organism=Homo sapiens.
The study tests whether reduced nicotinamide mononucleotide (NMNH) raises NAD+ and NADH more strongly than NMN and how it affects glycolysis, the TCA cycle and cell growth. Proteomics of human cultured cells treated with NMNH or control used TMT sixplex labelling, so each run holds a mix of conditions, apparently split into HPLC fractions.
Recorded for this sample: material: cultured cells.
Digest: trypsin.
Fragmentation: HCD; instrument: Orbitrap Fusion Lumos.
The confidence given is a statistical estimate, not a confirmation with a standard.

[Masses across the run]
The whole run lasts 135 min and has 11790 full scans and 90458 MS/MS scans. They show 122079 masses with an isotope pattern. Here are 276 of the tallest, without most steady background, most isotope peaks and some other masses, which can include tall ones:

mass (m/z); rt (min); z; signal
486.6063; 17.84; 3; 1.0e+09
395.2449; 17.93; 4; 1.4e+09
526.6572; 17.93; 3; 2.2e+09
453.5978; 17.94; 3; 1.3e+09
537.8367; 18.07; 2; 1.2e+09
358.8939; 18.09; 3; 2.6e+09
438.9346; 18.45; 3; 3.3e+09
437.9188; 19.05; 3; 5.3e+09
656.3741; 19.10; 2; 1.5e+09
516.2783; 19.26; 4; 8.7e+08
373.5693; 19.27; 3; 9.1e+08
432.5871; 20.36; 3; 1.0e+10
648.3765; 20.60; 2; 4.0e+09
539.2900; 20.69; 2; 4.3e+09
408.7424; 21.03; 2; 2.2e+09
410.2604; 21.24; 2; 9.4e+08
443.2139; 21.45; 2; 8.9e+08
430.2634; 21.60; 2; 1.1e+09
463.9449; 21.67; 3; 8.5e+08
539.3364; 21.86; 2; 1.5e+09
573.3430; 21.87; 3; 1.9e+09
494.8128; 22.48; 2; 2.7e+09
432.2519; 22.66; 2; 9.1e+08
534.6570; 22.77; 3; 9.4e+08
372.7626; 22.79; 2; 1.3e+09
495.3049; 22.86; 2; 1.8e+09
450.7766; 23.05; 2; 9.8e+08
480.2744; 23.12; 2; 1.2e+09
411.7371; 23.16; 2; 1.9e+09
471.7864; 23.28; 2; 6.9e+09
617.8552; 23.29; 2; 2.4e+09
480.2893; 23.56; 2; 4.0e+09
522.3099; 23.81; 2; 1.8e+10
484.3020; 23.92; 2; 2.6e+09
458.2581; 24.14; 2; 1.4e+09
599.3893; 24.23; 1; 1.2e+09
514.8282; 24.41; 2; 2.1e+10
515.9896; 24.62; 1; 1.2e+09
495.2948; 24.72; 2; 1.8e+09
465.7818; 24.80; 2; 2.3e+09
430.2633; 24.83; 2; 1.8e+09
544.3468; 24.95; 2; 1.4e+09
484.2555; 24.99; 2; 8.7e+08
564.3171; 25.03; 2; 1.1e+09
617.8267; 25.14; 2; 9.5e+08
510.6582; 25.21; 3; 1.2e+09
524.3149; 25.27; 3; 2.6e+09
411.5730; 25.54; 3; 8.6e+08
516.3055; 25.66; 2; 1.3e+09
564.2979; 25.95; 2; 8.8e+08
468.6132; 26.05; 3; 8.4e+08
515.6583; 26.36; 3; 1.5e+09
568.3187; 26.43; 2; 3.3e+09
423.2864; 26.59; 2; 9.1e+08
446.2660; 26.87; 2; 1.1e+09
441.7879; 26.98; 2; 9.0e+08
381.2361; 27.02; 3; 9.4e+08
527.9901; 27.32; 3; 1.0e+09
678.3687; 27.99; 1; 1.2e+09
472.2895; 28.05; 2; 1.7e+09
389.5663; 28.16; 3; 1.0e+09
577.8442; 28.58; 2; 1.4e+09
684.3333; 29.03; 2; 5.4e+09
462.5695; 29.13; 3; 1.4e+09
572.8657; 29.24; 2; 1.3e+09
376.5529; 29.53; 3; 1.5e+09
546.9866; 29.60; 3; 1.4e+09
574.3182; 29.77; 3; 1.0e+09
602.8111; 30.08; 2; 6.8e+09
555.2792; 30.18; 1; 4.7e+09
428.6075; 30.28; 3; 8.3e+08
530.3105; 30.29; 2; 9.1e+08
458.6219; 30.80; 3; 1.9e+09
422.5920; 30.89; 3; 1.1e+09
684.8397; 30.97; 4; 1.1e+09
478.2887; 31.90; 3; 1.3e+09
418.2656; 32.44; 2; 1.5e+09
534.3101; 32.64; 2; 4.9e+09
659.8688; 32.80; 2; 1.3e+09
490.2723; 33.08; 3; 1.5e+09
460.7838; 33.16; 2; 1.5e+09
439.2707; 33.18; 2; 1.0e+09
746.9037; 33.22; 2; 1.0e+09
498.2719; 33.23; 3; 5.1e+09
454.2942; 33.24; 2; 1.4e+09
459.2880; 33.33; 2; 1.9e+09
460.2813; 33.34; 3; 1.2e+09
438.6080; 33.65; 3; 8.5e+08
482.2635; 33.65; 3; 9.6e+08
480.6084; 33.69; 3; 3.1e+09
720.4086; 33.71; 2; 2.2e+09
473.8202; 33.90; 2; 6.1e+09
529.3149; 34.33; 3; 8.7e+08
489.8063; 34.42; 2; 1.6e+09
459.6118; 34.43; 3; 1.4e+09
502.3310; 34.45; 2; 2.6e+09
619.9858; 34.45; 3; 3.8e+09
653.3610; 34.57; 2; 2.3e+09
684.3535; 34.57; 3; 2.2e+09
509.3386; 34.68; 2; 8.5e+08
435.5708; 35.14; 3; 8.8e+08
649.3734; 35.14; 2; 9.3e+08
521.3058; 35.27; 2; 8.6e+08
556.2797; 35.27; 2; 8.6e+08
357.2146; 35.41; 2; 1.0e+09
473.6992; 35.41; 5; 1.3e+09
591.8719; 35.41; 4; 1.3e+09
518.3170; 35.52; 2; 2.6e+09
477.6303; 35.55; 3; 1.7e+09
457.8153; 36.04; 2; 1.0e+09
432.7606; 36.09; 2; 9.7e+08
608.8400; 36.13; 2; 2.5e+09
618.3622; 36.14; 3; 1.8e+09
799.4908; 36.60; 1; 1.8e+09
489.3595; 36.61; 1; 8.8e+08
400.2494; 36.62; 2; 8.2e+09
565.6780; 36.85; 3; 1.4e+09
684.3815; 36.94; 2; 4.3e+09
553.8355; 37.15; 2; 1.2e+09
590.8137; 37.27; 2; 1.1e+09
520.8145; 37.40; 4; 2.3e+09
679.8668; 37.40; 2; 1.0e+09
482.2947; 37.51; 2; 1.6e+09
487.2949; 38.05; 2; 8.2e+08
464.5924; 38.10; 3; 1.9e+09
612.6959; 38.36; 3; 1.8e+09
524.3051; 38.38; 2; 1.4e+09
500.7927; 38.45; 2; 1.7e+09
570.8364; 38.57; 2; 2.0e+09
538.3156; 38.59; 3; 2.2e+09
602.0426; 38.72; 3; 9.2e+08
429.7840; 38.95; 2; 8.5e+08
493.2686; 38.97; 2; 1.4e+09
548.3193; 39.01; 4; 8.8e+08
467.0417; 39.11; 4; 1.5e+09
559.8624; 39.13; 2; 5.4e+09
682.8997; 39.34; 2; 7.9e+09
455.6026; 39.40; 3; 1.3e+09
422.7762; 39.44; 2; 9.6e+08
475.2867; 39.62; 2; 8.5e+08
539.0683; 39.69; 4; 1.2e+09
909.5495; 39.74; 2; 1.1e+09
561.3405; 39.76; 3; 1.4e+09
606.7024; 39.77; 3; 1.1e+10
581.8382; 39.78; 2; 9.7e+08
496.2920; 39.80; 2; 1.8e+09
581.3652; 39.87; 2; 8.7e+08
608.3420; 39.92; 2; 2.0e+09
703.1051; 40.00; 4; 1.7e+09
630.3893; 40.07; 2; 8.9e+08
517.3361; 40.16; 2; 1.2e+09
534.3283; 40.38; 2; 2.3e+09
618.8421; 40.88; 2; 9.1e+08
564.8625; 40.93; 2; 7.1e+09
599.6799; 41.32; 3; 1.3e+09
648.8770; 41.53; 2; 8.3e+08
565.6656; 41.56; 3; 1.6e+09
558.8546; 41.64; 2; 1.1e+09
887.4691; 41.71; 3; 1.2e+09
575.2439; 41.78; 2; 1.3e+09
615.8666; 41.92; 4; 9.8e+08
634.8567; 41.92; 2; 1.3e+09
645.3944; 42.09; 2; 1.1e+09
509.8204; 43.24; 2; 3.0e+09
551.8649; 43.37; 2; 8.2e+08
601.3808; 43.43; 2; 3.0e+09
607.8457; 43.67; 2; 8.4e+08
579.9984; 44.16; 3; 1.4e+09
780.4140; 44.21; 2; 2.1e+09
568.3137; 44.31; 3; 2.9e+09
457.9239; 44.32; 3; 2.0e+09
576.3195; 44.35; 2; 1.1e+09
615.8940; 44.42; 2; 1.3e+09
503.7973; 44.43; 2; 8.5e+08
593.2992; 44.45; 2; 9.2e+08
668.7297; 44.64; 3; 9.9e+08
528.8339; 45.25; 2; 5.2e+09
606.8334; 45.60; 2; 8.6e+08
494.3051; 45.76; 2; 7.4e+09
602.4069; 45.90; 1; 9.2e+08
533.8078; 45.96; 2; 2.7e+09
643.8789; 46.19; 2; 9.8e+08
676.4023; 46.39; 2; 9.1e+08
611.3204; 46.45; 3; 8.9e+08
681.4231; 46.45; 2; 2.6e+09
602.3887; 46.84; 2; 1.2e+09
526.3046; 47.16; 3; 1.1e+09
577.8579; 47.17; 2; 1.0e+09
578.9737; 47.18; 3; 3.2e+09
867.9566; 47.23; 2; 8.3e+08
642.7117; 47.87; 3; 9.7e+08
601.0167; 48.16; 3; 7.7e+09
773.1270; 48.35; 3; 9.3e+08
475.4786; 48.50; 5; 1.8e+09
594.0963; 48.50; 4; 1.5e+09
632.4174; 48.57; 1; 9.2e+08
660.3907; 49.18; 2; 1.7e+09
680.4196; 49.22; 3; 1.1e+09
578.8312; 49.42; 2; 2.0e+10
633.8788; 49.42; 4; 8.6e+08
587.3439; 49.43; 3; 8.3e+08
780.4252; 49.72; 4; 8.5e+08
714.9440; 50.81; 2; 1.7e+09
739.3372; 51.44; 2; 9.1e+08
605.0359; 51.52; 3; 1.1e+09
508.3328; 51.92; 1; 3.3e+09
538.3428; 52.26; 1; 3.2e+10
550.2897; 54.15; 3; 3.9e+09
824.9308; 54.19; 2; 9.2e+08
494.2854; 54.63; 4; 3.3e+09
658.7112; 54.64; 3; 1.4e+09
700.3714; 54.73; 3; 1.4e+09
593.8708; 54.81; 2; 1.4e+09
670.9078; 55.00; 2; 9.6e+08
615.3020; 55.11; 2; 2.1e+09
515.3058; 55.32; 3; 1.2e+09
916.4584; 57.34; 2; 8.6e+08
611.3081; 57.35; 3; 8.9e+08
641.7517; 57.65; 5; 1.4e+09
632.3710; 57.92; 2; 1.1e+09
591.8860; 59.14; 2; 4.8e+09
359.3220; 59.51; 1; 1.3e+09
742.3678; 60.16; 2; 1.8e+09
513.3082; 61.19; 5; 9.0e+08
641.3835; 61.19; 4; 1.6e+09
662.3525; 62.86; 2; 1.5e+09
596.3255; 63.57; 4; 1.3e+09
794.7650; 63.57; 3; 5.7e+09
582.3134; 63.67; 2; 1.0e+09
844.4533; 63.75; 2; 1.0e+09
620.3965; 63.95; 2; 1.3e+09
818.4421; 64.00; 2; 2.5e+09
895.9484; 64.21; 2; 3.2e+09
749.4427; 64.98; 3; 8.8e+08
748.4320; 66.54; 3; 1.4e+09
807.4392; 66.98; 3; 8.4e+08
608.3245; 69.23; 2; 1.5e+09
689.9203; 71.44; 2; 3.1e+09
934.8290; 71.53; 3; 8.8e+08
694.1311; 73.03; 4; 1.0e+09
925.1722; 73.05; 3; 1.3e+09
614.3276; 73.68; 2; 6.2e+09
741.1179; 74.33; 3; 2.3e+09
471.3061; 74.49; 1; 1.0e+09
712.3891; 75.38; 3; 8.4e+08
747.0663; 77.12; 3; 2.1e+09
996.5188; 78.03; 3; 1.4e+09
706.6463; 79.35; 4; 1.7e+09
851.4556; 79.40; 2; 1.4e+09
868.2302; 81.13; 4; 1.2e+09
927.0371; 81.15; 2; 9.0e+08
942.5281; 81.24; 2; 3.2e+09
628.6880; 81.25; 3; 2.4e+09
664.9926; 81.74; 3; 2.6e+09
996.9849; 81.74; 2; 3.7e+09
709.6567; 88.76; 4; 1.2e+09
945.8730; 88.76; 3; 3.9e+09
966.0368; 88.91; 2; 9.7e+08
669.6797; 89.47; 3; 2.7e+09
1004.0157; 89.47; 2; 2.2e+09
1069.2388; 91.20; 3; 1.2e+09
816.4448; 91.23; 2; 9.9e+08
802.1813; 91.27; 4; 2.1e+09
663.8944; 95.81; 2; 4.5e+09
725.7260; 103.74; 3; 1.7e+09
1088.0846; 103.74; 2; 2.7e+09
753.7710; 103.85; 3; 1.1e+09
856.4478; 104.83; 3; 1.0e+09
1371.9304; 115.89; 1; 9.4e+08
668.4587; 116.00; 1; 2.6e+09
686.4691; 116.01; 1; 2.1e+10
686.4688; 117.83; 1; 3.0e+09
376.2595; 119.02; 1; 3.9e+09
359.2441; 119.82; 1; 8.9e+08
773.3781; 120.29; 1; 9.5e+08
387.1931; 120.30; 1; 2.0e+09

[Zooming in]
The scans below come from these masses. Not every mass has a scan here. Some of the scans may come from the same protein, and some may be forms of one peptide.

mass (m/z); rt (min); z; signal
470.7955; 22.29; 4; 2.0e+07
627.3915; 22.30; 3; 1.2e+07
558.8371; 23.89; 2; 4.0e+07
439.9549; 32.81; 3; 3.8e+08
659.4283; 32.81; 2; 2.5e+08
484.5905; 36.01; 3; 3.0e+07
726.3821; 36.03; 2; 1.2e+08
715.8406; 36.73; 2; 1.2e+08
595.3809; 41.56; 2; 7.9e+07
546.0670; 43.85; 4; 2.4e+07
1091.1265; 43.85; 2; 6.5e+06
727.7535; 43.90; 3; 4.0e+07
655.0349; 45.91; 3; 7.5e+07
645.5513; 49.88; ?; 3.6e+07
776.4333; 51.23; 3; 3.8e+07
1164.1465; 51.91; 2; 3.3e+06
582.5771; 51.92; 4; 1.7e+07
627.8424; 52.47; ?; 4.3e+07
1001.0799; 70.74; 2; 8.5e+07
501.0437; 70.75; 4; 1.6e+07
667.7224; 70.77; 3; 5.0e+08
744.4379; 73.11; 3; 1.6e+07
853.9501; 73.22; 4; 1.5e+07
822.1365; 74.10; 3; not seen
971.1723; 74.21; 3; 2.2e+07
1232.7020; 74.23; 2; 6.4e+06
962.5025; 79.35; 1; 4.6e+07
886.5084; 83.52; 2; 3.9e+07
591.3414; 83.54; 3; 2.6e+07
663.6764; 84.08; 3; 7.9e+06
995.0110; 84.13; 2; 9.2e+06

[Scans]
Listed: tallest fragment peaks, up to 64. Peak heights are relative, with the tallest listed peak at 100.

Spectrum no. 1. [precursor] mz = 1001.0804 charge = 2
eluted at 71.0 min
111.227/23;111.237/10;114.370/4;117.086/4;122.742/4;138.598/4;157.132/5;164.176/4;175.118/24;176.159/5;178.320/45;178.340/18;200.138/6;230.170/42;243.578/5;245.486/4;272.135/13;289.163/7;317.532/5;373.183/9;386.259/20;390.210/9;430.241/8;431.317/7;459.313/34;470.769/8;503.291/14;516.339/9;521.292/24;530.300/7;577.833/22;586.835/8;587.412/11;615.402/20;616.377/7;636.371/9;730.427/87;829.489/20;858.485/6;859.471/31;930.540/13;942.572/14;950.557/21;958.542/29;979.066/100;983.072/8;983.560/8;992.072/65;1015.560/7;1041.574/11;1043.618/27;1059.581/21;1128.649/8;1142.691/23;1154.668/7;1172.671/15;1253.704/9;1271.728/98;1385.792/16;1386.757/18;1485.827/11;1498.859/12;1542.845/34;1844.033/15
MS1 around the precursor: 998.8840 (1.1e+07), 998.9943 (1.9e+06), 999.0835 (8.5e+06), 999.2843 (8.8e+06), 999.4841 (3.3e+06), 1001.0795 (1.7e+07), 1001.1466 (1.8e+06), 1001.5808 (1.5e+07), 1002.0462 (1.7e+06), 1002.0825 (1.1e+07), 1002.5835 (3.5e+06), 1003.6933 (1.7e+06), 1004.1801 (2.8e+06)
Fragment ions: y(1) 175.12, y(2) 289.16, y(3) 390.21, y(4) 503.29, y(5) 616.38, y(7) 829.49, y(8) 942.57, y(9) 1043.62, y(10) 1142.69, y(12) 1386.76, y(13) 1485.83, y(14) 1542.85, y(15)++ 950.56, b(2) 459.31, b(3) 516.34, b(4) 615.40, b(5) 730.43, b(6) 859.47, b(7) 958.54, b(8) 1059.58, b(8)++ 530.30, b(9) 1172.67, b(9)++ 586.84, b(10) 1271.73, b(10)++ 636.37, b(11) 1385.79, b(12) 1498.86, y(2)-NH3 272.14, y(3)-NH3 373.18, y(11)-H2O 1253.70, b(8)-H2O 1041.57, b(8)-H2O++ 521.29, b(9)-H2O 1154.67, b(9)-H2O++ 577.83, a(2) 431.32, a(4) 587.41, a(7) 930.54, p-H2O++ 992.07, whole tag 230.17
Proposed sequence: TK(tmt)GVDEVTIVNILTNR (confidence 0.99)

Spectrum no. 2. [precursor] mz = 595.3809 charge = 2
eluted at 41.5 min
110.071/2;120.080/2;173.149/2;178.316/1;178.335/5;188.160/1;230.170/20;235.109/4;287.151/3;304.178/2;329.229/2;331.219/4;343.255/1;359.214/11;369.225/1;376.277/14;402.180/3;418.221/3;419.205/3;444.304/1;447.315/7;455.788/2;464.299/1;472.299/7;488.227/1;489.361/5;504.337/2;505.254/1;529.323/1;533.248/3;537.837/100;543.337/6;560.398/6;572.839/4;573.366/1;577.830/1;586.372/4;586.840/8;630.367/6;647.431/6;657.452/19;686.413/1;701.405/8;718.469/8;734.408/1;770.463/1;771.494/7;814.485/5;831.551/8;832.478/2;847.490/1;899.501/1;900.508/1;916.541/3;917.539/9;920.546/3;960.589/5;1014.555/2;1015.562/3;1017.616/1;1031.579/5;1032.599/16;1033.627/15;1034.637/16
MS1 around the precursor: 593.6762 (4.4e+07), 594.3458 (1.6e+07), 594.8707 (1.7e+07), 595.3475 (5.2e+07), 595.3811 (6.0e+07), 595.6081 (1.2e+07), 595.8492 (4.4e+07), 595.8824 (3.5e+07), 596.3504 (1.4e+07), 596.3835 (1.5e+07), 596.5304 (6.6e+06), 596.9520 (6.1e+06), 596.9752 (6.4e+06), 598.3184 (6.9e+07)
Fragment ions: y(1) 376.28, y(2) 489.36, y(3) 560.40, y(4) 647.43, y(5) 718.47, y(6) 831.55, b(1) 359.21, b(2) 472.30, b(3) 543.34, b(4) 630.37, b(5) 701.41, b(6) 814.49, a(1) 331.22, a(2) 444.30, whole tag 230.17
Proposed sequence: (tmt)-ELASALK(tmt) (confidence 0.95)

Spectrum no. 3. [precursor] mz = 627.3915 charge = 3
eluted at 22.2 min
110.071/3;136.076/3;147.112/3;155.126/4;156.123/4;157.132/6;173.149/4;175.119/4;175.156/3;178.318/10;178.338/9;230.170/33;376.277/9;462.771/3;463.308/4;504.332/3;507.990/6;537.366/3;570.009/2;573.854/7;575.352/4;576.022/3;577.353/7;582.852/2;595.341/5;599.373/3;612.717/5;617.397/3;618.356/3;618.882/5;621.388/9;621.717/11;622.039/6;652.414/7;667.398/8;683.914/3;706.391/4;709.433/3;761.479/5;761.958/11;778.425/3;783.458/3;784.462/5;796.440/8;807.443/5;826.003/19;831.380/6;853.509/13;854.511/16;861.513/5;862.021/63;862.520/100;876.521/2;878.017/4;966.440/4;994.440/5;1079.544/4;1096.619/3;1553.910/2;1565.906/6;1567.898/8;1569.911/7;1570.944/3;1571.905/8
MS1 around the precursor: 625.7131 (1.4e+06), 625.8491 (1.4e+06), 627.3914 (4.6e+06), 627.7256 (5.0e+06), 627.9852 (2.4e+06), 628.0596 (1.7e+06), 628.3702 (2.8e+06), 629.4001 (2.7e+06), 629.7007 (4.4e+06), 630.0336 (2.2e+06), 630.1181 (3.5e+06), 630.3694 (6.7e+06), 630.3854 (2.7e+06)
Fragment ions: y(1) 376.28, y(2) 463.31, y(3) 577.35, y(4) 706.39, y(5) 807.44, y(6)++ 582.85, y(7)++ 761.48, y(7)+++ 507.99, b(3)++ 537.37, b(5)++ 652.41, b(6)++ 709.43, y(6)-H2O++ 573.85, p-H2O+++ 621.39, p-NH3+++ 621.72, whole tag 230.17
Proposed sequence: (tmt)-EK(tmt)K(tmt)TENSK(tmt) (confidence 0.90)

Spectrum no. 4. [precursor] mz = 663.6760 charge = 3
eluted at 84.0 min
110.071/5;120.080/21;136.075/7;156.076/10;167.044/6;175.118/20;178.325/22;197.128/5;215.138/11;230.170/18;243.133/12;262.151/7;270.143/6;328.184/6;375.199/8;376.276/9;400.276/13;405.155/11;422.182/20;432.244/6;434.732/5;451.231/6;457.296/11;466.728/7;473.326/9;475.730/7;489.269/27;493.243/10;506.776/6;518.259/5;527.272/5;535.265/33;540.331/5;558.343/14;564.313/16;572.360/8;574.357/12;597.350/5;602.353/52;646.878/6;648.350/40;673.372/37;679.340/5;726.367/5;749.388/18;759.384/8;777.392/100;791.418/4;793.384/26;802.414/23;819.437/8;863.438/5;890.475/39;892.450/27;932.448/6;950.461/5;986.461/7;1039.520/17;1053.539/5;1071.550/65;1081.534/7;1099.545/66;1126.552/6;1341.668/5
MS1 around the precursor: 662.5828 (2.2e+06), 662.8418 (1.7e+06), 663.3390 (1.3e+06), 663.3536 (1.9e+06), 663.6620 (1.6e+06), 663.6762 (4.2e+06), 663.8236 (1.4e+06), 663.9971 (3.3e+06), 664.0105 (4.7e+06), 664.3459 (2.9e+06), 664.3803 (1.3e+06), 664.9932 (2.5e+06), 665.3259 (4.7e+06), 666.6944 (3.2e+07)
Fragment ions: no ion series assigned
Proposed sequence: not identified

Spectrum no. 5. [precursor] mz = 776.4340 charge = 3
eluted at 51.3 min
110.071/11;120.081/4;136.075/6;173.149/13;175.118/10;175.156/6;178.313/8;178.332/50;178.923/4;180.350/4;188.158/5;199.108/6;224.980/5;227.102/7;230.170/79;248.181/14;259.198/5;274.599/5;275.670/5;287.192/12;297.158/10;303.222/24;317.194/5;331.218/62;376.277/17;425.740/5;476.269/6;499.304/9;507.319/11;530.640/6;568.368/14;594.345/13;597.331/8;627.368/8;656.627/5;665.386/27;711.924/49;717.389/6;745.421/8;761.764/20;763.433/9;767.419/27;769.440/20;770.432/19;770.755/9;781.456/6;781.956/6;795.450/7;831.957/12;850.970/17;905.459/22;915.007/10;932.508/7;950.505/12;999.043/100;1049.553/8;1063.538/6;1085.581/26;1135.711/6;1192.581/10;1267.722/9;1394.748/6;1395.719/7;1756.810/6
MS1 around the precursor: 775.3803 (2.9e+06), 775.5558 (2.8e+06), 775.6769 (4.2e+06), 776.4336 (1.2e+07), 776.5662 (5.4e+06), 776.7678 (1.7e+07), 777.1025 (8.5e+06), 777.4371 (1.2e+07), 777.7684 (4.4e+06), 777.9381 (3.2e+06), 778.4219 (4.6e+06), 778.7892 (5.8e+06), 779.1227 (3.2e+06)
Fragment ions: y(1) 376.28, y(2) 507.32, y(3) 594.35, y(4) 665.39, y(6) 1135.71, y(6)++ 568.37, y(9)++ 711.92, y(10)++ 769.44, y(11)++ 850.97, y(12)++ 915.01, y(13)++ 950.51, y(14)++ 999.04, b(1) 331.22, b(3) 499.30, b(4) 627.37, b(6) 905.46, b(8) 1063.54, b(9) 1192.58, b(11)++ 831.96, a(1) 303.22, p-H2O+++ 770.43, p-NH3+++ 770.76, int PAQ 297.16, immonium Y 136.08, whole tag 230.17
Proposed sequence: (tmt)-TPAQYDASELK(tmt)ASMK(tmt) (confidence 0.99)

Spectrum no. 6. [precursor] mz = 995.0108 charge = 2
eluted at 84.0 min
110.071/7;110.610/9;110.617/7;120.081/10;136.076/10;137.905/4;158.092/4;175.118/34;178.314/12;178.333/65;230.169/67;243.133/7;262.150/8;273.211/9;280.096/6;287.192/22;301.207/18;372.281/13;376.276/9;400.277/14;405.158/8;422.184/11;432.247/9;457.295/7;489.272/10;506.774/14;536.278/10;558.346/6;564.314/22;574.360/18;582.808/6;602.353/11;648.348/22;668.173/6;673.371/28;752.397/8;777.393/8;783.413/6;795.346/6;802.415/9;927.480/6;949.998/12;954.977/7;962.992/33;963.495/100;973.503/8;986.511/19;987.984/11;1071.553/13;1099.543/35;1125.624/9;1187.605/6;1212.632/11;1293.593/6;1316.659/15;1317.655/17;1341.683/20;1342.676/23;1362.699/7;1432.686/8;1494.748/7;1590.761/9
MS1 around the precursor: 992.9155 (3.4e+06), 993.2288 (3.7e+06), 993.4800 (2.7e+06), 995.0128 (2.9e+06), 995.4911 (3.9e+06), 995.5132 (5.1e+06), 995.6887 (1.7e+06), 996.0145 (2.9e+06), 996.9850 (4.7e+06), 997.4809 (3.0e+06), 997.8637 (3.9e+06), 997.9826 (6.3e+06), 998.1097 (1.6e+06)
Fragment ions: y(1) 175.12, y(2) 262.15, y(3) 422.18, y(5) 648.35, y(6) 777.39, y(10) 1187.61, y(11) 1316.66, b(1) 287.19, b(2) 400.28, b(3) 457.30, b(4) 558.35, b(5) 673.37, b(6) 802.42, b(9) 1099.54, b(10) 1212.63, b(11) 1341.68, y(1)-NH3 158.09, y(3)-NH3 405.16, a(2) 372.28, a(9) 1071.55, p-NH3++ 986.51, whole tag 230.17, y(11) M+1 1317.66, b(11) M+1 1342.68
Proposed sequence: (tmt)-GLGTDED(-h2o)SLIEIIC(cam)SR (confidence 0.65); else (tmt)-GLGTDEDS(-h2o)LIEIIC(cam)SR (confidence 0.20)

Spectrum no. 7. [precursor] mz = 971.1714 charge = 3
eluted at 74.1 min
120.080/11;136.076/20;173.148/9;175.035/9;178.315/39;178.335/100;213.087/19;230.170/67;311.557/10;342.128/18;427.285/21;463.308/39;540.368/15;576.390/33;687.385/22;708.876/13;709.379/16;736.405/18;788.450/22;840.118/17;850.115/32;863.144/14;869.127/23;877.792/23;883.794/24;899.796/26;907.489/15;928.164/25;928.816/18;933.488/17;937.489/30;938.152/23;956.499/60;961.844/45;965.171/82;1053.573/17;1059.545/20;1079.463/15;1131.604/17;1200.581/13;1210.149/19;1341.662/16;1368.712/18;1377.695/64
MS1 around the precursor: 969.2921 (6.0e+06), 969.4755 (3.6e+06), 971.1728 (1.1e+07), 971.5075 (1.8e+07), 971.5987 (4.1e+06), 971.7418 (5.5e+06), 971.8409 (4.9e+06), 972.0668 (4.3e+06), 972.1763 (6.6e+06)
Fragment ions: no ion series assigned
Proposed sequence: none found

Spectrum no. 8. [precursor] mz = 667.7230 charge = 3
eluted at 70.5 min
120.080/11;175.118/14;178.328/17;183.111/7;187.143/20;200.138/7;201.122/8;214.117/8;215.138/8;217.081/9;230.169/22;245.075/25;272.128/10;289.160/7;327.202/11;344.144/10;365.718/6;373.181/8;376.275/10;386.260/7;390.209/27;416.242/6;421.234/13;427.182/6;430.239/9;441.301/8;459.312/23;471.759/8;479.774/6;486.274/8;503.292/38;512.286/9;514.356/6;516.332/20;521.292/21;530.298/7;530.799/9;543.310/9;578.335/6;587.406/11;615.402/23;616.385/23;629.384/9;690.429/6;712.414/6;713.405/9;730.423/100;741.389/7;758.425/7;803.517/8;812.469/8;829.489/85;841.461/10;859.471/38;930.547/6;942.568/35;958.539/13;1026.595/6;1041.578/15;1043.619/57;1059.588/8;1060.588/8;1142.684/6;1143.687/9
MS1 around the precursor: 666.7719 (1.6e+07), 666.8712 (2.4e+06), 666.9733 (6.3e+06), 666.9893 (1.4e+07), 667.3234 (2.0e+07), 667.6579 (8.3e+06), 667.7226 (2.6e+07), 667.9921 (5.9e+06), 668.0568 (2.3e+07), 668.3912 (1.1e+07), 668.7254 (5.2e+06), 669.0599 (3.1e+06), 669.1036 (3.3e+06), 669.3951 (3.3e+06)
Same neutral mass as scan 1, at another charge. Recurring here: that scan's y(1), y(2), y(3), y(4), y(7), y(8), y(9) and y(10).
Fragment ions: y(1) 175.12, y(2) 289.16, y(3) 390.21, y(4) 503.29, y(7) 829.49, y(8) 942.57, y(9) 1043.62, y(10) 1142.68, b(2) 459.31, b(3) 516.33, b(4) 615.40, b(5) 730.42, b(5)++ 365.72, b(6) 859.47, b(6)++ 430.24, b(7) 958.54, b(7)++ 479.77, b(8) 1059.59, b(8)++ 530.30, y(3)-NH3 373.18, y(7)-NH3 812.47, y(9)-NH3 1026.60, b(2)-H2O 441.30, b(5)-H2O 712.41, b(5)-NH3 713.41, b(6)-H2O 841.46, b(6)-H2O++ 421.23, b(8)-H2O 1041.58, b(8)-H2O++ 521.29, a(4) 587.41, a(7) 930.55, int VT-H2O 183.11, int TI-CO 187.14, int VT 201.12, int VN 214.12, int TI 215.14, int DE-CO 217.08, int DE 245.08, int IVN 327.20, int VDE 344.14, int K(tmt)GV 514.36, int K(tmt)GVD 629.38, whole tag 230.17, b(8) M+1 1060.59
Proposed sequence: TK(tmt)GVDEVTIVNILTNR (confidence 0.99)

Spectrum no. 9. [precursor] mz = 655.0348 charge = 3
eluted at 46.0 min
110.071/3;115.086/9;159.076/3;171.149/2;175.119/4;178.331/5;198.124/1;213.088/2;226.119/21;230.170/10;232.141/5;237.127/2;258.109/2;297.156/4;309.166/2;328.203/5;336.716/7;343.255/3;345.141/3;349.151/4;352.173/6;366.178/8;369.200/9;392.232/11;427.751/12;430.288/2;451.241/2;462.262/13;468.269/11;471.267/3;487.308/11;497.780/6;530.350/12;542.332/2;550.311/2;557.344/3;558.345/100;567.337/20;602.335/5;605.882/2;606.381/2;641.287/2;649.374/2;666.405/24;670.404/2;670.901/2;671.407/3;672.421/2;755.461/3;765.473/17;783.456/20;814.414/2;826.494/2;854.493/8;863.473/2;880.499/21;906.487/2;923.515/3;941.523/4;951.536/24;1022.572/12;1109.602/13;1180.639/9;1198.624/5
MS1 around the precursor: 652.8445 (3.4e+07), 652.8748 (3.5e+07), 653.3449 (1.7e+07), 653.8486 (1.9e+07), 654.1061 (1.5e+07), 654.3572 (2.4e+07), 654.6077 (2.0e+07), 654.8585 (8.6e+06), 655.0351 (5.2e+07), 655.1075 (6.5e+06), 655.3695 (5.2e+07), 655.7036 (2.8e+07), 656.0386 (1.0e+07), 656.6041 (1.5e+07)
Fragment ions: y(1) 175.12, y(2) 232.14, y(3) 369.20, y(4) 468.27, y(5) 567.34, y(6) 666.41, y(7) 765.47, y(8) 880.50, y(9) 951.54, y(10) 1022.57, y(11) 1109.60, y(12) 1180.64, b(1) 343.26, b(2) 430.29, b(3) 487.31, b(4) 558.35, b(6) 783.46, b(7) 854.49, b(8) 941.52, b(11) 1198.62, y(3)-NH3 352.17, y(4)-NH3 451.24, y(5)-NH3 550.31, y(6)-NH3 649.37, y(8)-NH3 863.47, b(8)-H2O 923.52, a(4) 530.35, a(6) 755.46, a(7) 826.49, int AS 159.08, int PQ-CO 198.12, int PQ 226.12, int AAD 258.11, int APQ 297.16, int SAAD 345.14, immonium H 110.07, whole tag 230.17
Proposed sequence: (tmt)-LSGAPQASAADVVVVHGR (confidence 0.99)

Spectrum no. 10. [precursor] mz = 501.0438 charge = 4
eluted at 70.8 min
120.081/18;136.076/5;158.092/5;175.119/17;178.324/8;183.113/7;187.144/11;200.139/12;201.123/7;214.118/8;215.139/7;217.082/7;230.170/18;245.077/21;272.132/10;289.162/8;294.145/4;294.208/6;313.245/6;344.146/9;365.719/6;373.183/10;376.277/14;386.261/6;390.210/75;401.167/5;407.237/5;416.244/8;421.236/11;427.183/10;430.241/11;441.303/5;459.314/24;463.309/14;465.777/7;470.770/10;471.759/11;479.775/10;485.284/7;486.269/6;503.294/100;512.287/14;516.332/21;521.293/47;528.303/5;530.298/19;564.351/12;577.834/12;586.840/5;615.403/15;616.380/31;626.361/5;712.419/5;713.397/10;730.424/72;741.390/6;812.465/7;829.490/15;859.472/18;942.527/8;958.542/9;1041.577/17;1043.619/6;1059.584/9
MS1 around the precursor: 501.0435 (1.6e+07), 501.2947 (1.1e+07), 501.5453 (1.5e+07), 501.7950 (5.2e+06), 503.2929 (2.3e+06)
The same neutral mass as scan 1, at another charge and at about the same time. Recurring here: scan 1's b(9)++, y(1), y(2), y(3), y(4), y(5), y(7) and y(9).
Fragment ions: y(1) 175.12, y(2) 289.16, y(3) 390.21, y(4) 503.29, y(5) 616.38, y(7) 829.49, y(9) 1043.62, b(2) 459.31, b(3) 516.33, b(4) 615.40, b(5) 730.42, b(5)++ 365.72, b(6) 859.47, b(6)++ 430.24, b(7) 958.54, b(7)++ 479.78, b(8) 1059.58, b(8)++ 530.30, b(9)++ 586.84, y(1)-NH3 158.09, y(2)-NH3 272.13, y(3)-NH3 373.18, y(4)-H2O 485.28, y(4)-NH3 486.27, y(7)-NH3 812.47, b(2)-H2O 441.30, b(5)-H2O 712.42, b(5)-NH3 713.40, b(6)-H2O++ 421.24, b(7)-H2O++ 470.77, b(8)-H2O 1041.58, b(8)-H2O++ 521.29, b(9)-H2O++ 577.83, int VT-H2O 183.11, int TI-CO 187.14, int VT 201.12, int VN 214.12, int TI 215.14, int DE-CO 217.08, int DE 245.08, int VDE 344.15, int GVDE 401.17, whole tag 230.17
Proposed sequence: TK(tmt)GVDEVTIVNILTNR (confidence 0.99)

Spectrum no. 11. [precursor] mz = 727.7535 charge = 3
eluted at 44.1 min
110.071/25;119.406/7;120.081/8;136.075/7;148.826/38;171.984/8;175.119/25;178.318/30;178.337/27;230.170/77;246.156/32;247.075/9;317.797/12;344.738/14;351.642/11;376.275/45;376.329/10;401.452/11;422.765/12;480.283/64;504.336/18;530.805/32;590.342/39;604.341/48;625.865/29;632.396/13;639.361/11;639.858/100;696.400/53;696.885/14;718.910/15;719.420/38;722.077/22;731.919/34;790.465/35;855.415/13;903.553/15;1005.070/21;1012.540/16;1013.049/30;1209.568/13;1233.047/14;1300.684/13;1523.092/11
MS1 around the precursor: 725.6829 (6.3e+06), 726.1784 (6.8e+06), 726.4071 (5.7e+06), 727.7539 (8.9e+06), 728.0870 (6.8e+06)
Fragment ions: y(1) 376.28, y(2) 504.34, y(3) 632.40, y(4) 719.42, y(5) 790.47, y(6) 903.55, b(3)++ 422.77, b(4)++ 480.28, b(5)++ 530.81, b(6)++ 604.34, b(7)++ 639.86, b(8)++ 696.40, b(9)++ 731.92, p-NH3+++ 722.08, immonium F 120.08, whole tag 230.17
Proposed sequence: (tmt)-EK(tmt)QDTFALASQQK(tmt) (confidence 0.99)

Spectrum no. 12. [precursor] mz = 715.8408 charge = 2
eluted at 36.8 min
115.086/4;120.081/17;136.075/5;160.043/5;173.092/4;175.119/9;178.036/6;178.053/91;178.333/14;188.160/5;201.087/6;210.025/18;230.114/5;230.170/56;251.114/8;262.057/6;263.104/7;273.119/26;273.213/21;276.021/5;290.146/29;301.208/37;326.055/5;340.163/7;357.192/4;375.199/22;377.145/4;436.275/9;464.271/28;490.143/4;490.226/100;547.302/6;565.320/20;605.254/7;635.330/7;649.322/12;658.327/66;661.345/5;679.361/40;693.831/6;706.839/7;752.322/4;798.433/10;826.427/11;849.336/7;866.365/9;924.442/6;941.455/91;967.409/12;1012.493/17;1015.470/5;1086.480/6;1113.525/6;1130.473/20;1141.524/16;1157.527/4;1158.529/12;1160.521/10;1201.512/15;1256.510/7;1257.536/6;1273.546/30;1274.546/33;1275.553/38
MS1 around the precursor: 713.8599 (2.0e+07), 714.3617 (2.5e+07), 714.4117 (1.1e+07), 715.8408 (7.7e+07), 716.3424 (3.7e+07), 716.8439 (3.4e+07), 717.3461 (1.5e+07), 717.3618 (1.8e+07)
Fragment ions: y(2) 290.15, y(4) 490.23, y(5) 605.25, y(6) 752.32, y(7) 866.37, y(8) 967.41, y(9) 1130.47, b(1) 301.21, b(2) 464.27, b(3) 565.32, b(4) 679.36, b(5) 826.43, b(6) 941.46, b(7) 1012.49, b(8) 1141.52, b(9)++ 649.32, y(2)-NH3 273.12, y(7)-NH3 849.34, b(3)-H2O 547.30, b(4)-H2O 661.35, a(1) 273.21, a(2) 436.28, a(5) 798.43, p-H2O++ 706.84, int AE-CO 173.09, int AE 201.09, int FD 263.10, int NFD 377.15, immonium F 120.08, immonium Y 136.08, whole tag 230.17
Proposed sequence: (tmt)-AYTNFDAERD (confidence 0.99)

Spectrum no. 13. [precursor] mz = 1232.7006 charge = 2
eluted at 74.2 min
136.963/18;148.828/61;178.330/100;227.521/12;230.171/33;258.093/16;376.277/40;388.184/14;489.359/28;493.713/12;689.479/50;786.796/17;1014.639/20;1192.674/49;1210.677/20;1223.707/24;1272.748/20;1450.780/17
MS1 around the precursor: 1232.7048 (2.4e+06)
Fragment ions: y(1) 376.28, y(2) 489.36, y(4) 689.48, y(7) 1014.64, y(10) 1272.75, b(4) 388.18, b(11) 1192.67, b(14) 1450.78, p-H2O++ 1223.71, whole tag 230.17
Proposed sequence: STQAPLIIRPDSGNPLDTVLK(tmt) (confidence 0.90)

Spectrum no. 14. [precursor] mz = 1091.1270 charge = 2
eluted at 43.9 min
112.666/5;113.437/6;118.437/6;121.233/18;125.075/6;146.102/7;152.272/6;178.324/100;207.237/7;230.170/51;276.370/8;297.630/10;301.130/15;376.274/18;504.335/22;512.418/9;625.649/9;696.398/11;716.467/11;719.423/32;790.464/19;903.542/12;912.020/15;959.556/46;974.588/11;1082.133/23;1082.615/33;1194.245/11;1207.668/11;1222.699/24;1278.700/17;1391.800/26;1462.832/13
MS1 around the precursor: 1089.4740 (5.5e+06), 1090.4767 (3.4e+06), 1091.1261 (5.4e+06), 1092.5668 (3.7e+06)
Same neutral mass as scan 11, in a different charge state and at about the same time. Recurring here: that scan's b(8)++, y(1), y(2), y(4), y(5) and y(6).
Fragment ions: y(1) 376.27, y(2) 504.34, y(4) 719.42, y(5) 790.46, y(6) 903.54, y(7) 974.59, y(9) 1222.70, y(12)++ 912.02, b(2) 716.47, b(4) 959.56, b(6) 1207.67, b(7) 1278.70, b(8) 1391.80, b(8)++ 696.40, b(9) 1462.83, p-H2O++ 1082.13, p-NH3++ 1082.62, whole tag 230.17
Proposed sequence: (tmt)-EK(tmt)QDTFALASQQK(tmt) (confidence 0.99)

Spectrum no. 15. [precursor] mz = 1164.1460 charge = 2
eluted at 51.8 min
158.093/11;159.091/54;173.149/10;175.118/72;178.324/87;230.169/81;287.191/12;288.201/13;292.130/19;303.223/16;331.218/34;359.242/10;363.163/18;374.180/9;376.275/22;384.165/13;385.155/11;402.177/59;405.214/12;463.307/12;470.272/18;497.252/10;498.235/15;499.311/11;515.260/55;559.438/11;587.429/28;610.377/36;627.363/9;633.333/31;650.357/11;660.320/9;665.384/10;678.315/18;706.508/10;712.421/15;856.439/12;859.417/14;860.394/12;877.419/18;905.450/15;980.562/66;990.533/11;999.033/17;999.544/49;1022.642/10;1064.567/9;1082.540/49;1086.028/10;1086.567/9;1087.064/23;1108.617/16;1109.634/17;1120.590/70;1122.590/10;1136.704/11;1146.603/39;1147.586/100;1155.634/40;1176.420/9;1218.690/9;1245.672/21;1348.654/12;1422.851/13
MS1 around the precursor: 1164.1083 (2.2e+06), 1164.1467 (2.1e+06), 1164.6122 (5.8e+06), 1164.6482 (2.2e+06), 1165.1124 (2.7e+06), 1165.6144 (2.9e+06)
Same neutral mass as scan 5, in a different charge state and at about the same time. Recurring here: that scan's b(1), b(3), b(4), b(6), y(1), y(4) and y(14)++.
Fragment ions: y(1) 376.28, y(4) 665.38, y(5) 1022.64, y(9) 1422.85, y(14)++ 999.03, b(1) 331.22, b(3) 499.31, b(4) 627.36, b(6) 905.45, y(1)-NH3 359.24, y(14)-NH3++ 990.53, a(1) 303.22, p-NH3++ 1155.63, whole tag 230.17
Proposed sequence: (tmt)-TPAQYDASELK(tmt)ASMK(tmt) (confidence 0.90)
Looks chimeric with: (tmt)-K(tmt)FMDQHPEMDFSK(tmt) [z=2] - y(2) 463.31, y(3) 610.38, y(5) 856.44, b(4) 980.56, y(7) 1082.54, b(5) 1108.62, b(6) 1245.67

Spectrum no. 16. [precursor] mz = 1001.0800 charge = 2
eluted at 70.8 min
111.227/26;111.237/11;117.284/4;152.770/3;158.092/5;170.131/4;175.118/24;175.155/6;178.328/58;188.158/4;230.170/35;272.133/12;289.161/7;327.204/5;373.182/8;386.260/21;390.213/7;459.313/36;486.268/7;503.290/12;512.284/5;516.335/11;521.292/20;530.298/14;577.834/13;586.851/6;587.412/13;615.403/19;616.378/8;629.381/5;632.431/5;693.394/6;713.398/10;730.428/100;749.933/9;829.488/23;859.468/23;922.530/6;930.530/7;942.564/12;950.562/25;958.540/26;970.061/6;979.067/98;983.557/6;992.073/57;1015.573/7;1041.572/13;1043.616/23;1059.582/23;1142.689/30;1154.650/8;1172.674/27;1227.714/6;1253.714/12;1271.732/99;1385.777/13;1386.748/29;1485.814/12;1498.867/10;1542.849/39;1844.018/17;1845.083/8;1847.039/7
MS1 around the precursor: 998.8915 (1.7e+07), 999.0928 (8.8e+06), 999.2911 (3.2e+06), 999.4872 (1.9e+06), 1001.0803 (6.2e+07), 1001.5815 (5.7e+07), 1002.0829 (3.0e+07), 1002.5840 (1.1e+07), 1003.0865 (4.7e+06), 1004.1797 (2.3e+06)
The same neutral mass as scan 10, at another charge and at about the same time. Shared peaks include scan 10's b(8)++, y(1), y(2), y(3), y(4), y(5), y(7) and y(9).
Fragment ions: y(1) 175.12, y(2) 289.16, y(3) 390.21, y(4) 503.29, y(5) 616.38, y(7) 829.49, y(8) 942.56, y(9) 1043.62, y(10) 1142.69, y(12) 1386.75, y(13) 1485.81, y(14) 1542.85, y(15)++ 950.56, b(2) 459.31, b(3) 516.34, b(4) 615.40, b(5) 730.43, b(6) 859.47, b(7) 958.54, b(8) 1059.58, b(8)++ 530.30, b(9) 1172.67, b(10) 1271.73, b(11) 1385.78, b(11)++ 693.39, b(12) 1498.87, b(12)++ 749.93, y(1)-NH3 158.09, y(2)-NH3 272.13, y(3)-NH3 373.18, y(4)-NH3 486.27, b(5)-NH3 713.40, b(8)-H2O 1041.57, b(8)-H2O++ 521.29, b(9)-H2O 1154.65, b(9)-H2O++ 577.83, b(10)-H2O 1253.71, p-H2O++ 992.07, int IVN 327.20, int K(tmt)GVD 629.38, whole tag 230.17
Proposed sequence: TK(tmt)GVDEVTIVNILTNR (confidence 0.99)

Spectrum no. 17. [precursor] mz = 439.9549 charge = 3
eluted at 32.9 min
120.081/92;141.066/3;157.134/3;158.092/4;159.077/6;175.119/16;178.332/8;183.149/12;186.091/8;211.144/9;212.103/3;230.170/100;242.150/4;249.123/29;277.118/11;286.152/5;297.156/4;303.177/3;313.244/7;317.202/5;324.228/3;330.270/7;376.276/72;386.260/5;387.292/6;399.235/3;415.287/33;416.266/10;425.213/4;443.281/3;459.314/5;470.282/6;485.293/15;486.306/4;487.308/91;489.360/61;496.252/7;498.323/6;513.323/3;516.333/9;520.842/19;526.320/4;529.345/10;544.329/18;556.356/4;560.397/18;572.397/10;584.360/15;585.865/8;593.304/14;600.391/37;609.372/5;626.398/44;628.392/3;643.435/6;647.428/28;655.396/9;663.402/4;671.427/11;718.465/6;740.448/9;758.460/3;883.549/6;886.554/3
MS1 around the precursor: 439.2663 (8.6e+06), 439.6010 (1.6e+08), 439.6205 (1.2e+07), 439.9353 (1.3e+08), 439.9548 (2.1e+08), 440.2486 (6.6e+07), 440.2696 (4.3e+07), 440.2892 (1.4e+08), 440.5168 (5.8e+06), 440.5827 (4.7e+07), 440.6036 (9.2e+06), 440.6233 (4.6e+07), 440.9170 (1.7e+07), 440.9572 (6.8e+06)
Against scan 2, the neutral mass is about 128.10 Da heavier. Shared peaks include scan 2's y(1), y(2), y(3), y(4) and y(5). Moved by the same mass: scan 2's b(1) to 487.31 (b(2) here), b(2) to 600.39 (b(3) here), b(3) to 671.43 (b(4) here), b(4) to 758.46 (b(5) here).
Fragment ions: y(1) 376.28, y(2) 489.36, y(3) 560.40, y(4) 647.43, y(5) 718.47, b(2) 487.31, b(3) 600.39, b(4) 671.43, b(5) 758.46, b(2)-NH3 470.28, b(5)-H2O 740.45, a(1) 330.27, a(2) 459.31, a(3) 572.40, a(4) 643.44, whole tag 230.17
Proposed sequence: K(tmt)ELASALK(tmt) (confidence 0.90); else (tmt)-KELASALK(tmt) (confidence 0.05)

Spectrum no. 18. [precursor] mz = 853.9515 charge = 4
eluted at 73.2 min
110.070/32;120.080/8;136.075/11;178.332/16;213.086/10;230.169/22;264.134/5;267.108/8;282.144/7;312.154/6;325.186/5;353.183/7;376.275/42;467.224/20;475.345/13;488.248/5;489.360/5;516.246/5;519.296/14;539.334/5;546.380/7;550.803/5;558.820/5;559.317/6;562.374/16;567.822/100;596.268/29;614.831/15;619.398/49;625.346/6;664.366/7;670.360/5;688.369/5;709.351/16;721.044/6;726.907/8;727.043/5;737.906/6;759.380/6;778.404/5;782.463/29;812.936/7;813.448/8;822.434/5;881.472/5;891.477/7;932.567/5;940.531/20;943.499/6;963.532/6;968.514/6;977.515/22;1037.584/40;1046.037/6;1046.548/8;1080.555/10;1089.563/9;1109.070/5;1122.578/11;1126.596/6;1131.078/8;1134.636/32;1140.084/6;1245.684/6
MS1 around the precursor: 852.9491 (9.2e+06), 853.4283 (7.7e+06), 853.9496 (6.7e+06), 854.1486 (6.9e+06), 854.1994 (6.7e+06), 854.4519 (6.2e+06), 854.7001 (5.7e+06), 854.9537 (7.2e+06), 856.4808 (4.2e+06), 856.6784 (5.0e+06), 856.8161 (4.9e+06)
Fragment ions: y(1) 376.28, y(2) 475.35, y(3) 562.37, y(4) 619.40, y(5) 782.46, y(7) 940.53, y(8) 1037.58, y(8)++ 519.30, y(9) 1134.64, y(9)++ 567.82, b(4) 467.22, b(5) 596.27, b(6) 709.35, b(7) 822.43, b(9)++ 670.36, b(10)++ 726.91, b(15)++ 977.52, b(16)++ 1046.04, b(17)++ 1089.56, b(18)++ 1140.08, y(9)-H2O++ 558.82, b(2)-H2O 213.09, b(3)-H2O 312.15, b(15)-H2O++ 968.51, b(17)-H2O++ 1080.56, b(18)-H2O++ 1131.08, int PPS-H2O 264.13, int HE 267.11, int PPS 282.14, int PPSA 353.18, int EILC(cam) 516.25, immonium H 110.07, immonium Y 136.08, whole tag 230.17, y(9)-H2O++ M+1 559.32, b(16)++ M+1 1046.55
Proposed sequence: (ac)-STVHEILC(cam)K(tmt)LSLEGDHSTPPSAYGSVK(tmt) (confidence 0.99)

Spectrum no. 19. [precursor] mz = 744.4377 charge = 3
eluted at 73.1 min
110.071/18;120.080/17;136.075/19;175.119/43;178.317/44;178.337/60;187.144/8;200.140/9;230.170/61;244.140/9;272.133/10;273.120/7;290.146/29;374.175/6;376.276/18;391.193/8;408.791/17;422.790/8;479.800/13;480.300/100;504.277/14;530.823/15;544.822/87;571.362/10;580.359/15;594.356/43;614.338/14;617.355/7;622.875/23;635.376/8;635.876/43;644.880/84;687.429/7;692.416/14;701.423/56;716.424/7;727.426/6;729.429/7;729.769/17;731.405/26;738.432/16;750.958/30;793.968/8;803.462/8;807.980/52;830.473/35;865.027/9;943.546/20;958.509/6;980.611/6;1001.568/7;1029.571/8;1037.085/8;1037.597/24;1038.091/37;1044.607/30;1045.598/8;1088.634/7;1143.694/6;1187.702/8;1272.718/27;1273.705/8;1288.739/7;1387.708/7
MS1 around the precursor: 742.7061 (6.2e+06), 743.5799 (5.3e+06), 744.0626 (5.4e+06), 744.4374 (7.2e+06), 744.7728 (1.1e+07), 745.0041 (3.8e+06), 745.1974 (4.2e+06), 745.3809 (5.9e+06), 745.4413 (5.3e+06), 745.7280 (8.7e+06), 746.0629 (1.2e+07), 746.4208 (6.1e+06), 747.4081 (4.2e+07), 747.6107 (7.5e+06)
Fragment ions: y(1) 175.12, y(2) 290.15, y(3) 391.19, y(4) 504.28, y(5) 617.36, y(6) 731.41, y(7) 830.47, y(8) 943.55, y(9) 1044.61, y(11) 1272.72, b(4)++ 422.79, b(5)++ 480.30, b(6) 1088.63, b(6)++ 544.82, b(7) 1187.70, b(7)++ 594.36, b(8) 1288.74, b(8)++ 644.88, b(9)++ 701.42, b(10)++ 750.96, b(11)++ 807.98, y(2)-H2O 272.13, y(2)-NH3 273.12, b(8)-H2O++ 635.88, b(9)-H2O++ 692.42, p-H2O+++ 738.43, whole tag 230.17
Proposed sequence: (tmt)-TK(tmt)GVDEVTIVNILTN(deam)R (confidence 0.99)

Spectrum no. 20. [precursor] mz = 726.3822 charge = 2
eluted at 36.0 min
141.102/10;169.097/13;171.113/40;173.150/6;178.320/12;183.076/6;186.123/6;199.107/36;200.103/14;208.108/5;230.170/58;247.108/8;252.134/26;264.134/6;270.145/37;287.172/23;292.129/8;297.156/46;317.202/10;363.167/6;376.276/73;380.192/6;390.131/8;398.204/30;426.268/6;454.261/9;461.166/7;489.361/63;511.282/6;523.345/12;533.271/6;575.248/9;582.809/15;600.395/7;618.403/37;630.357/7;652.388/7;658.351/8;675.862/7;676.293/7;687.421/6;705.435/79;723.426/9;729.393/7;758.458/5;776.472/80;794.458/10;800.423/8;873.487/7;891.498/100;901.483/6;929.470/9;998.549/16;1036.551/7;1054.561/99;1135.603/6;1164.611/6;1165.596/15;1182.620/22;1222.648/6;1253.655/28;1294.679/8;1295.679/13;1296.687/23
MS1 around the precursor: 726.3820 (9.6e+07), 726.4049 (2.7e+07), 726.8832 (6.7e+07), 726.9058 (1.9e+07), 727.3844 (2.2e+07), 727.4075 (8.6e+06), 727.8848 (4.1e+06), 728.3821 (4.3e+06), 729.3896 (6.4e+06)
Fragment ions: y(1) 376.28, y(2) 489.36, y(3) 618.40, y(4) 705.44, y(5) 776.47, y(6) 891.50, y(7) 1054.56, y(8) 1182.62, y(9) 1253.66, y(10)++ 675.86, b(2) 199.11, b(3) 270.15, b(4) 398.20, b(6) 676.29, y(3)-H2O 600.40, y(4)-H2O 687.42, y(5)-H2O 758.46, y(6)-H2O 873.49, y(7)-H2O 1036.55, y(8)-H2O 1164.61, y(8)-NH3 1165.60, y(8)-H2O++ 582.81, b(3)-H2O 252.13, b(4)-H2O 380.19, a(2) 171.11, int PA-CO 141.10, int PA 169.10, int AQ 200.10, int QY-CO 264.13, int QY 292.13, int PAQ 297.16, int AQY 363.17, int PAQYD 575.25, whole tag 230.17
Proposed sequence: TPAQYDASELK(tmt) (confidence 0.99)

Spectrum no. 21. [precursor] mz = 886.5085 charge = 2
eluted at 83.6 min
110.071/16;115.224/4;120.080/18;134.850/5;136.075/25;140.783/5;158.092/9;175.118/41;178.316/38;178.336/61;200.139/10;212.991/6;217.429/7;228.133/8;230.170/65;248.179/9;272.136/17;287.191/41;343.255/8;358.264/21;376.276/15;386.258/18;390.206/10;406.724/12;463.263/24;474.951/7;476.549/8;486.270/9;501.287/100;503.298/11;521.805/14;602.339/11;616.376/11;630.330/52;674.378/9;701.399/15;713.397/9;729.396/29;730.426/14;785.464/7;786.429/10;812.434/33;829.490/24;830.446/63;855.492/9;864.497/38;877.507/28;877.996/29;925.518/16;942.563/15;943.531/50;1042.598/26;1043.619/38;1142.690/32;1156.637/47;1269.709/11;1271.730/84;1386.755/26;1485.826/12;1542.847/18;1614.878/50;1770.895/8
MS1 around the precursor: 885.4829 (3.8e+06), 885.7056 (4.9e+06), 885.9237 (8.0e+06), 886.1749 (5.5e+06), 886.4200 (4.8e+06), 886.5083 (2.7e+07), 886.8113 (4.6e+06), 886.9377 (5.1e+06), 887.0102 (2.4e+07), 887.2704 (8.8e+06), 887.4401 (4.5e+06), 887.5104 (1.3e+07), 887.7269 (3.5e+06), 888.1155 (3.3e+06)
Compared with scan 16, this peptide measures about 229.14 Da lighter. The peaks in common include scan 16's y(4), y(5), y(7), y(8), y(9), y(10), y(12) and y(13). Shifted by that mass: that scan's b(3) to 287.19 (b(1) here), b(4) to 386.26 (b(2) here), b(5) to 501.29 (b(3) here), b(6) to 630.33 (b(4) here), b(7) to 729.40 (b(5) here).
Fragment ions: y(1) 175.12, y(3) 390.21, y(4) 503.30, y(5) 616.38, y(6) 730.43, y(7) 829.49, y(8) 942.56, y(9) 1043.62, y(10) 1142.69, y(11) 1271.73, y(12) 1386.76, y(13) 1485.83, b(1) 287.19, b(2) 386.26, b(3) 501.29, b(4) 630.33, b(5) 729.40, b(6) 830.45, b(7) 943.53, b(8) 1042.60, b(9) 1156.64, b(10) 1269.71, y(1)-NH3 158.09, y(2)-NH3 272.14, y(4)-NH3 486.27, y(6)-NH3 713.40, b(6)-H2O 812.43, b(7)-H2O 925.52, a(2) 358.26, a(5) 701.40, p-H2O++ 877.51, p-NH3++ 878.00, int NI-CO 200.14, int NI 228.13, whole tag 230.17
Proposed sequence: (tmt)-GVDEVTIVNILTNR (confidence 0.99)

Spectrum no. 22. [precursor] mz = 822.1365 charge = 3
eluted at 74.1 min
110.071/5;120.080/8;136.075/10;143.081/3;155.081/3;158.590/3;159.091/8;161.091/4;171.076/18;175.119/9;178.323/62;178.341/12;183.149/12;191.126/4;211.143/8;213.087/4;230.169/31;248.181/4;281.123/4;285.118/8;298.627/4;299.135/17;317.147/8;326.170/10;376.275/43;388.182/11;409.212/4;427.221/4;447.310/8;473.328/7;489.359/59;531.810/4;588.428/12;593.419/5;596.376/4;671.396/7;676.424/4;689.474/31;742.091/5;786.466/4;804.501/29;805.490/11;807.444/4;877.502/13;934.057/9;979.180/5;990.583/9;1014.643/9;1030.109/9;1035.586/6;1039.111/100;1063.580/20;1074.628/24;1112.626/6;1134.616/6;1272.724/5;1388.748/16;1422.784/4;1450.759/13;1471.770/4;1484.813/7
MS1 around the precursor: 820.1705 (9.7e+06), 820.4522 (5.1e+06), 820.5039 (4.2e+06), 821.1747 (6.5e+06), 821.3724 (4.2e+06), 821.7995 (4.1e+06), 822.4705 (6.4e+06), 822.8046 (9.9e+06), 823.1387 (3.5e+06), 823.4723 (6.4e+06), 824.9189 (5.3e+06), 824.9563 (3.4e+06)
Same neutral mass as scan 13, in a different charge state and at about the same time. Recurring here: scan 13's b(4), b(14), y(1), y(2), y(4), y(7) and y(10).
Fragment ions: y(1) 376.28, y(2) 489.36, y(3) 588.43, y(4) 689.47, y(5) 804.50, y(7) 1014.64, y(10) 1272.72, y(12) 1484.81, y(14)++ 877.50, y(16)++ 990.58, y(17)++ 1039.11, y(18)++ 1074.63, b(3) 317.15, b(4) 388.18, b(14) 1450.76, y(17)-H2O++ 1030.11, b(2)-H2O 171.08, b(3)-H2O 299.14, a(2) 161.09, int PL-CO 183.15, int PL 211.14, int PD 213.09, int PLD 326.17, whole tag 230.17
Proposed sequence: STQAPLIIRPDSGNPLDTVLK(tmt) (confidence 0.99)

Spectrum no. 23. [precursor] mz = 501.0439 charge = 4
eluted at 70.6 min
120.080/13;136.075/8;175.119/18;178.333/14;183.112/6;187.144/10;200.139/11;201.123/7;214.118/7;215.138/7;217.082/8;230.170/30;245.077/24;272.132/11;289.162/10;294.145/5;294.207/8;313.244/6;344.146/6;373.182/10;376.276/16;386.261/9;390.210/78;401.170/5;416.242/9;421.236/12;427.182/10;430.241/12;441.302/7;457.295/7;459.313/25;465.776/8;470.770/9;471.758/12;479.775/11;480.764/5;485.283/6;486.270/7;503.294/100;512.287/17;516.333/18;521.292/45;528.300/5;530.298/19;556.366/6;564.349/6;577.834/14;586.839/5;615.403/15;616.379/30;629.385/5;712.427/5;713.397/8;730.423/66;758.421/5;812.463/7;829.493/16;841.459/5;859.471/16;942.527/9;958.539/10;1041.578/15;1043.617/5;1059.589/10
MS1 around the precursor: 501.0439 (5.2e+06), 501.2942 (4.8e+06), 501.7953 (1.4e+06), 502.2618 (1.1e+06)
The same neutral mass as scan 1, at another charge and at about the same time. Shared peaks include that scan's b(9)++, y(1), y(2), y(3), y(4), y(5), y(7) and y(9).
Fragment ions: y(1) 175.12, y(2) 289.16, y(3) 390.21, y(4) 503.29, y(5) 616.38, y(7) 829.49, y(9) 1043.62, b(2) 459.31, b(3) 516.33, b(4) 615.40, b(5) 730.42, b(6) 859.47, b(6)++ 430.24, b(7) 958.54, b(7)++ 479.78, b(8) 1059.59, b(8)++ 530.30, b(9)++ 586.84, y(2)-NH3 272.13, y(3)-NH3 373.18, y(4)-H2O 485.28, y(4)-NH3 486.27, y(7)-NH3 812.46, b(2)-H2O 441.30, b(5)-H2O 712.43, b(5)-NH3 713.40, b(6)-H2O 841.46, b(6)-H2O++ 421.24, b(7)-H2O++ 470.77, b(8)-H2O 1041.58, b(8)-H2O++ 521.29, b(9)-H2O++ 577.83, int VT-H2O 183.11, int TI-CO 187.14, int VT 201.12, int VN 214.12, int TI 215.14, int DE-CO 217.08, int DE 245.08, int VDE 344.15, int K(tmt)GVD 629.39, whole tag 230.17
Proposed sequence: TK(tmt)GVDEVTIVNILTNR (confidence 0.99)

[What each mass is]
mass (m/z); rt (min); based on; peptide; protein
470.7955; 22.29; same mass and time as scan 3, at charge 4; (tmt)-EK(tmt)K(tmt)TENSK(tmt); NAMPT
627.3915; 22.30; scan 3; (tmt)-EK(tmt)K(tmt)TENSK(tmt); NAMPT
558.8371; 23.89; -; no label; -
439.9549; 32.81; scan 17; K(tmt)ELASALK(tmt) (site uncertain); ANXA2 (or a close relative)
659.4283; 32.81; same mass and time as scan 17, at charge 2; K(tmt)ELASALK(tmt) (site uncertain); ANXA2 (or a close relative)
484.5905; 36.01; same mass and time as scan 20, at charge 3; TPAQYDASELK(tmt); ANXA2 (or a close relative)
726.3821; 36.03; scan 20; TPAQYDASELK(tmt); ANXA2 (or a close relative)
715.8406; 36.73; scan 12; (tmt)-AYTNFDAERD; ANXA2 (or a close relative)
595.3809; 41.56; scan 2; (tmt)-ELASALK(tmt); ANXA2 (or a close relative)
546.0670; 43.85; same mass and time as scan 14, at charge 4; (tmt)-EK(tmt)QDTFALASQQK(tmt); ACAA1
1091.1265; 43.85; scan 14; (tmt)-EK(tmt)QDTFALASQQK(tmt); ACAA1
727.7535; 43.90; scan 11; (tmt)-EK(tmt)QDTFALASQQK(tmt); ACAA1
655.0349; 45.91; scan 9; (tmt)-LSGAPQASAADVVVVHGR; ACAA1
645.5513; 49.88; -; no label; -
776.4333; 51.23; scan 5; (tmt)-TPAQYDASELK(tmt)ASMK(tmt); ANXA2 (or a close relative)
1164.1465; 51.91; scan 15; (tmt)-TPAQYDASELK(tmt)ASMK(tmt); ANXA2 (or a close relative)
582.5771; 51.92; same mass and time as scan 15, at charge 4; (tmt)-TPAQYDASELK(tmt)ASMK(tmt); ANXA2 (or a close relative)
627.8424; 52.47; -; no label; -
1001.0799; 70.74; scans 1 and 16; TK(tmt)GVDEVTIVNILTNR; ANXA2
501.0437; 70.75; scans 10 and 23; TK(tmt)GVDEVTIVNILTNR; ANXA2
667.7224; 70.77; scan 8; TK(tmt)GVDEVTIVNILTNR; ANXA2
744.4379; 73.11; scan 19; (tmt)-TK(tmt)GVDEVTIVNILTN(deam)R; ANXA2
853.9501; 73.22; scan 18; (ac)-STVHEILC(cam)K(tmt)LSLEGDHSTPPSAYGSVK(tmt); ANXA2 (or a close relative)
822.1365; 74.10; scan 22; STQAPLIIRPDSGNPLDTVLK(tmt); NAMPT
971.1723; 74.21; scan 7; no label; -
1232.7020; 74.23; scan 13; STQAPLIIRPDSGNPLDTVLK(tmt); NAMPT
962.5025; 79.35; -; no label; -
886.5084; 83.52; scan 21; (tmt)-GVDEVTIVNILTNR; ANXA2
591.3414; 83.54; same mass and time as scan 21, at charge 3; (tmt)-GVDEVTIVNILTNR; ANXA2
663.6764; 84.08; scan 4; no label; -
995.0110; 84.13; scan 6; (tmt)-GLGTDED(-h2o)SLIEIIC(cam)SR (site uncertain); ANXA2 (or a close relative)

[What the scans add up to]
- Scans 1, 2, 5, 6, 8, 10, 12, 15, 16, 17, 18, 19, 20, 21 and 23: 9 peptides of Annexin A2 (ANXA2, P07355). These scans cover residues 2-38, 48-63, 81-88 and 105-135 of its 339 residues. 7 of the peptides could also come from a close relative.
- Scans 3, 13 and 22: 2 peptides of Nicotinamide phosphoribosyltransferase (NAMPT, P43490). These scans cover residues 41-48 and 303-323 of its 491 residues.
- Scans 9, 11 and 14: 2 peptides of 3-ketoacyl-CoA thiolase, peroxisomal (ACAA1, P09110). These scans cover residues 27-44 and 197-209 of its 424 residues.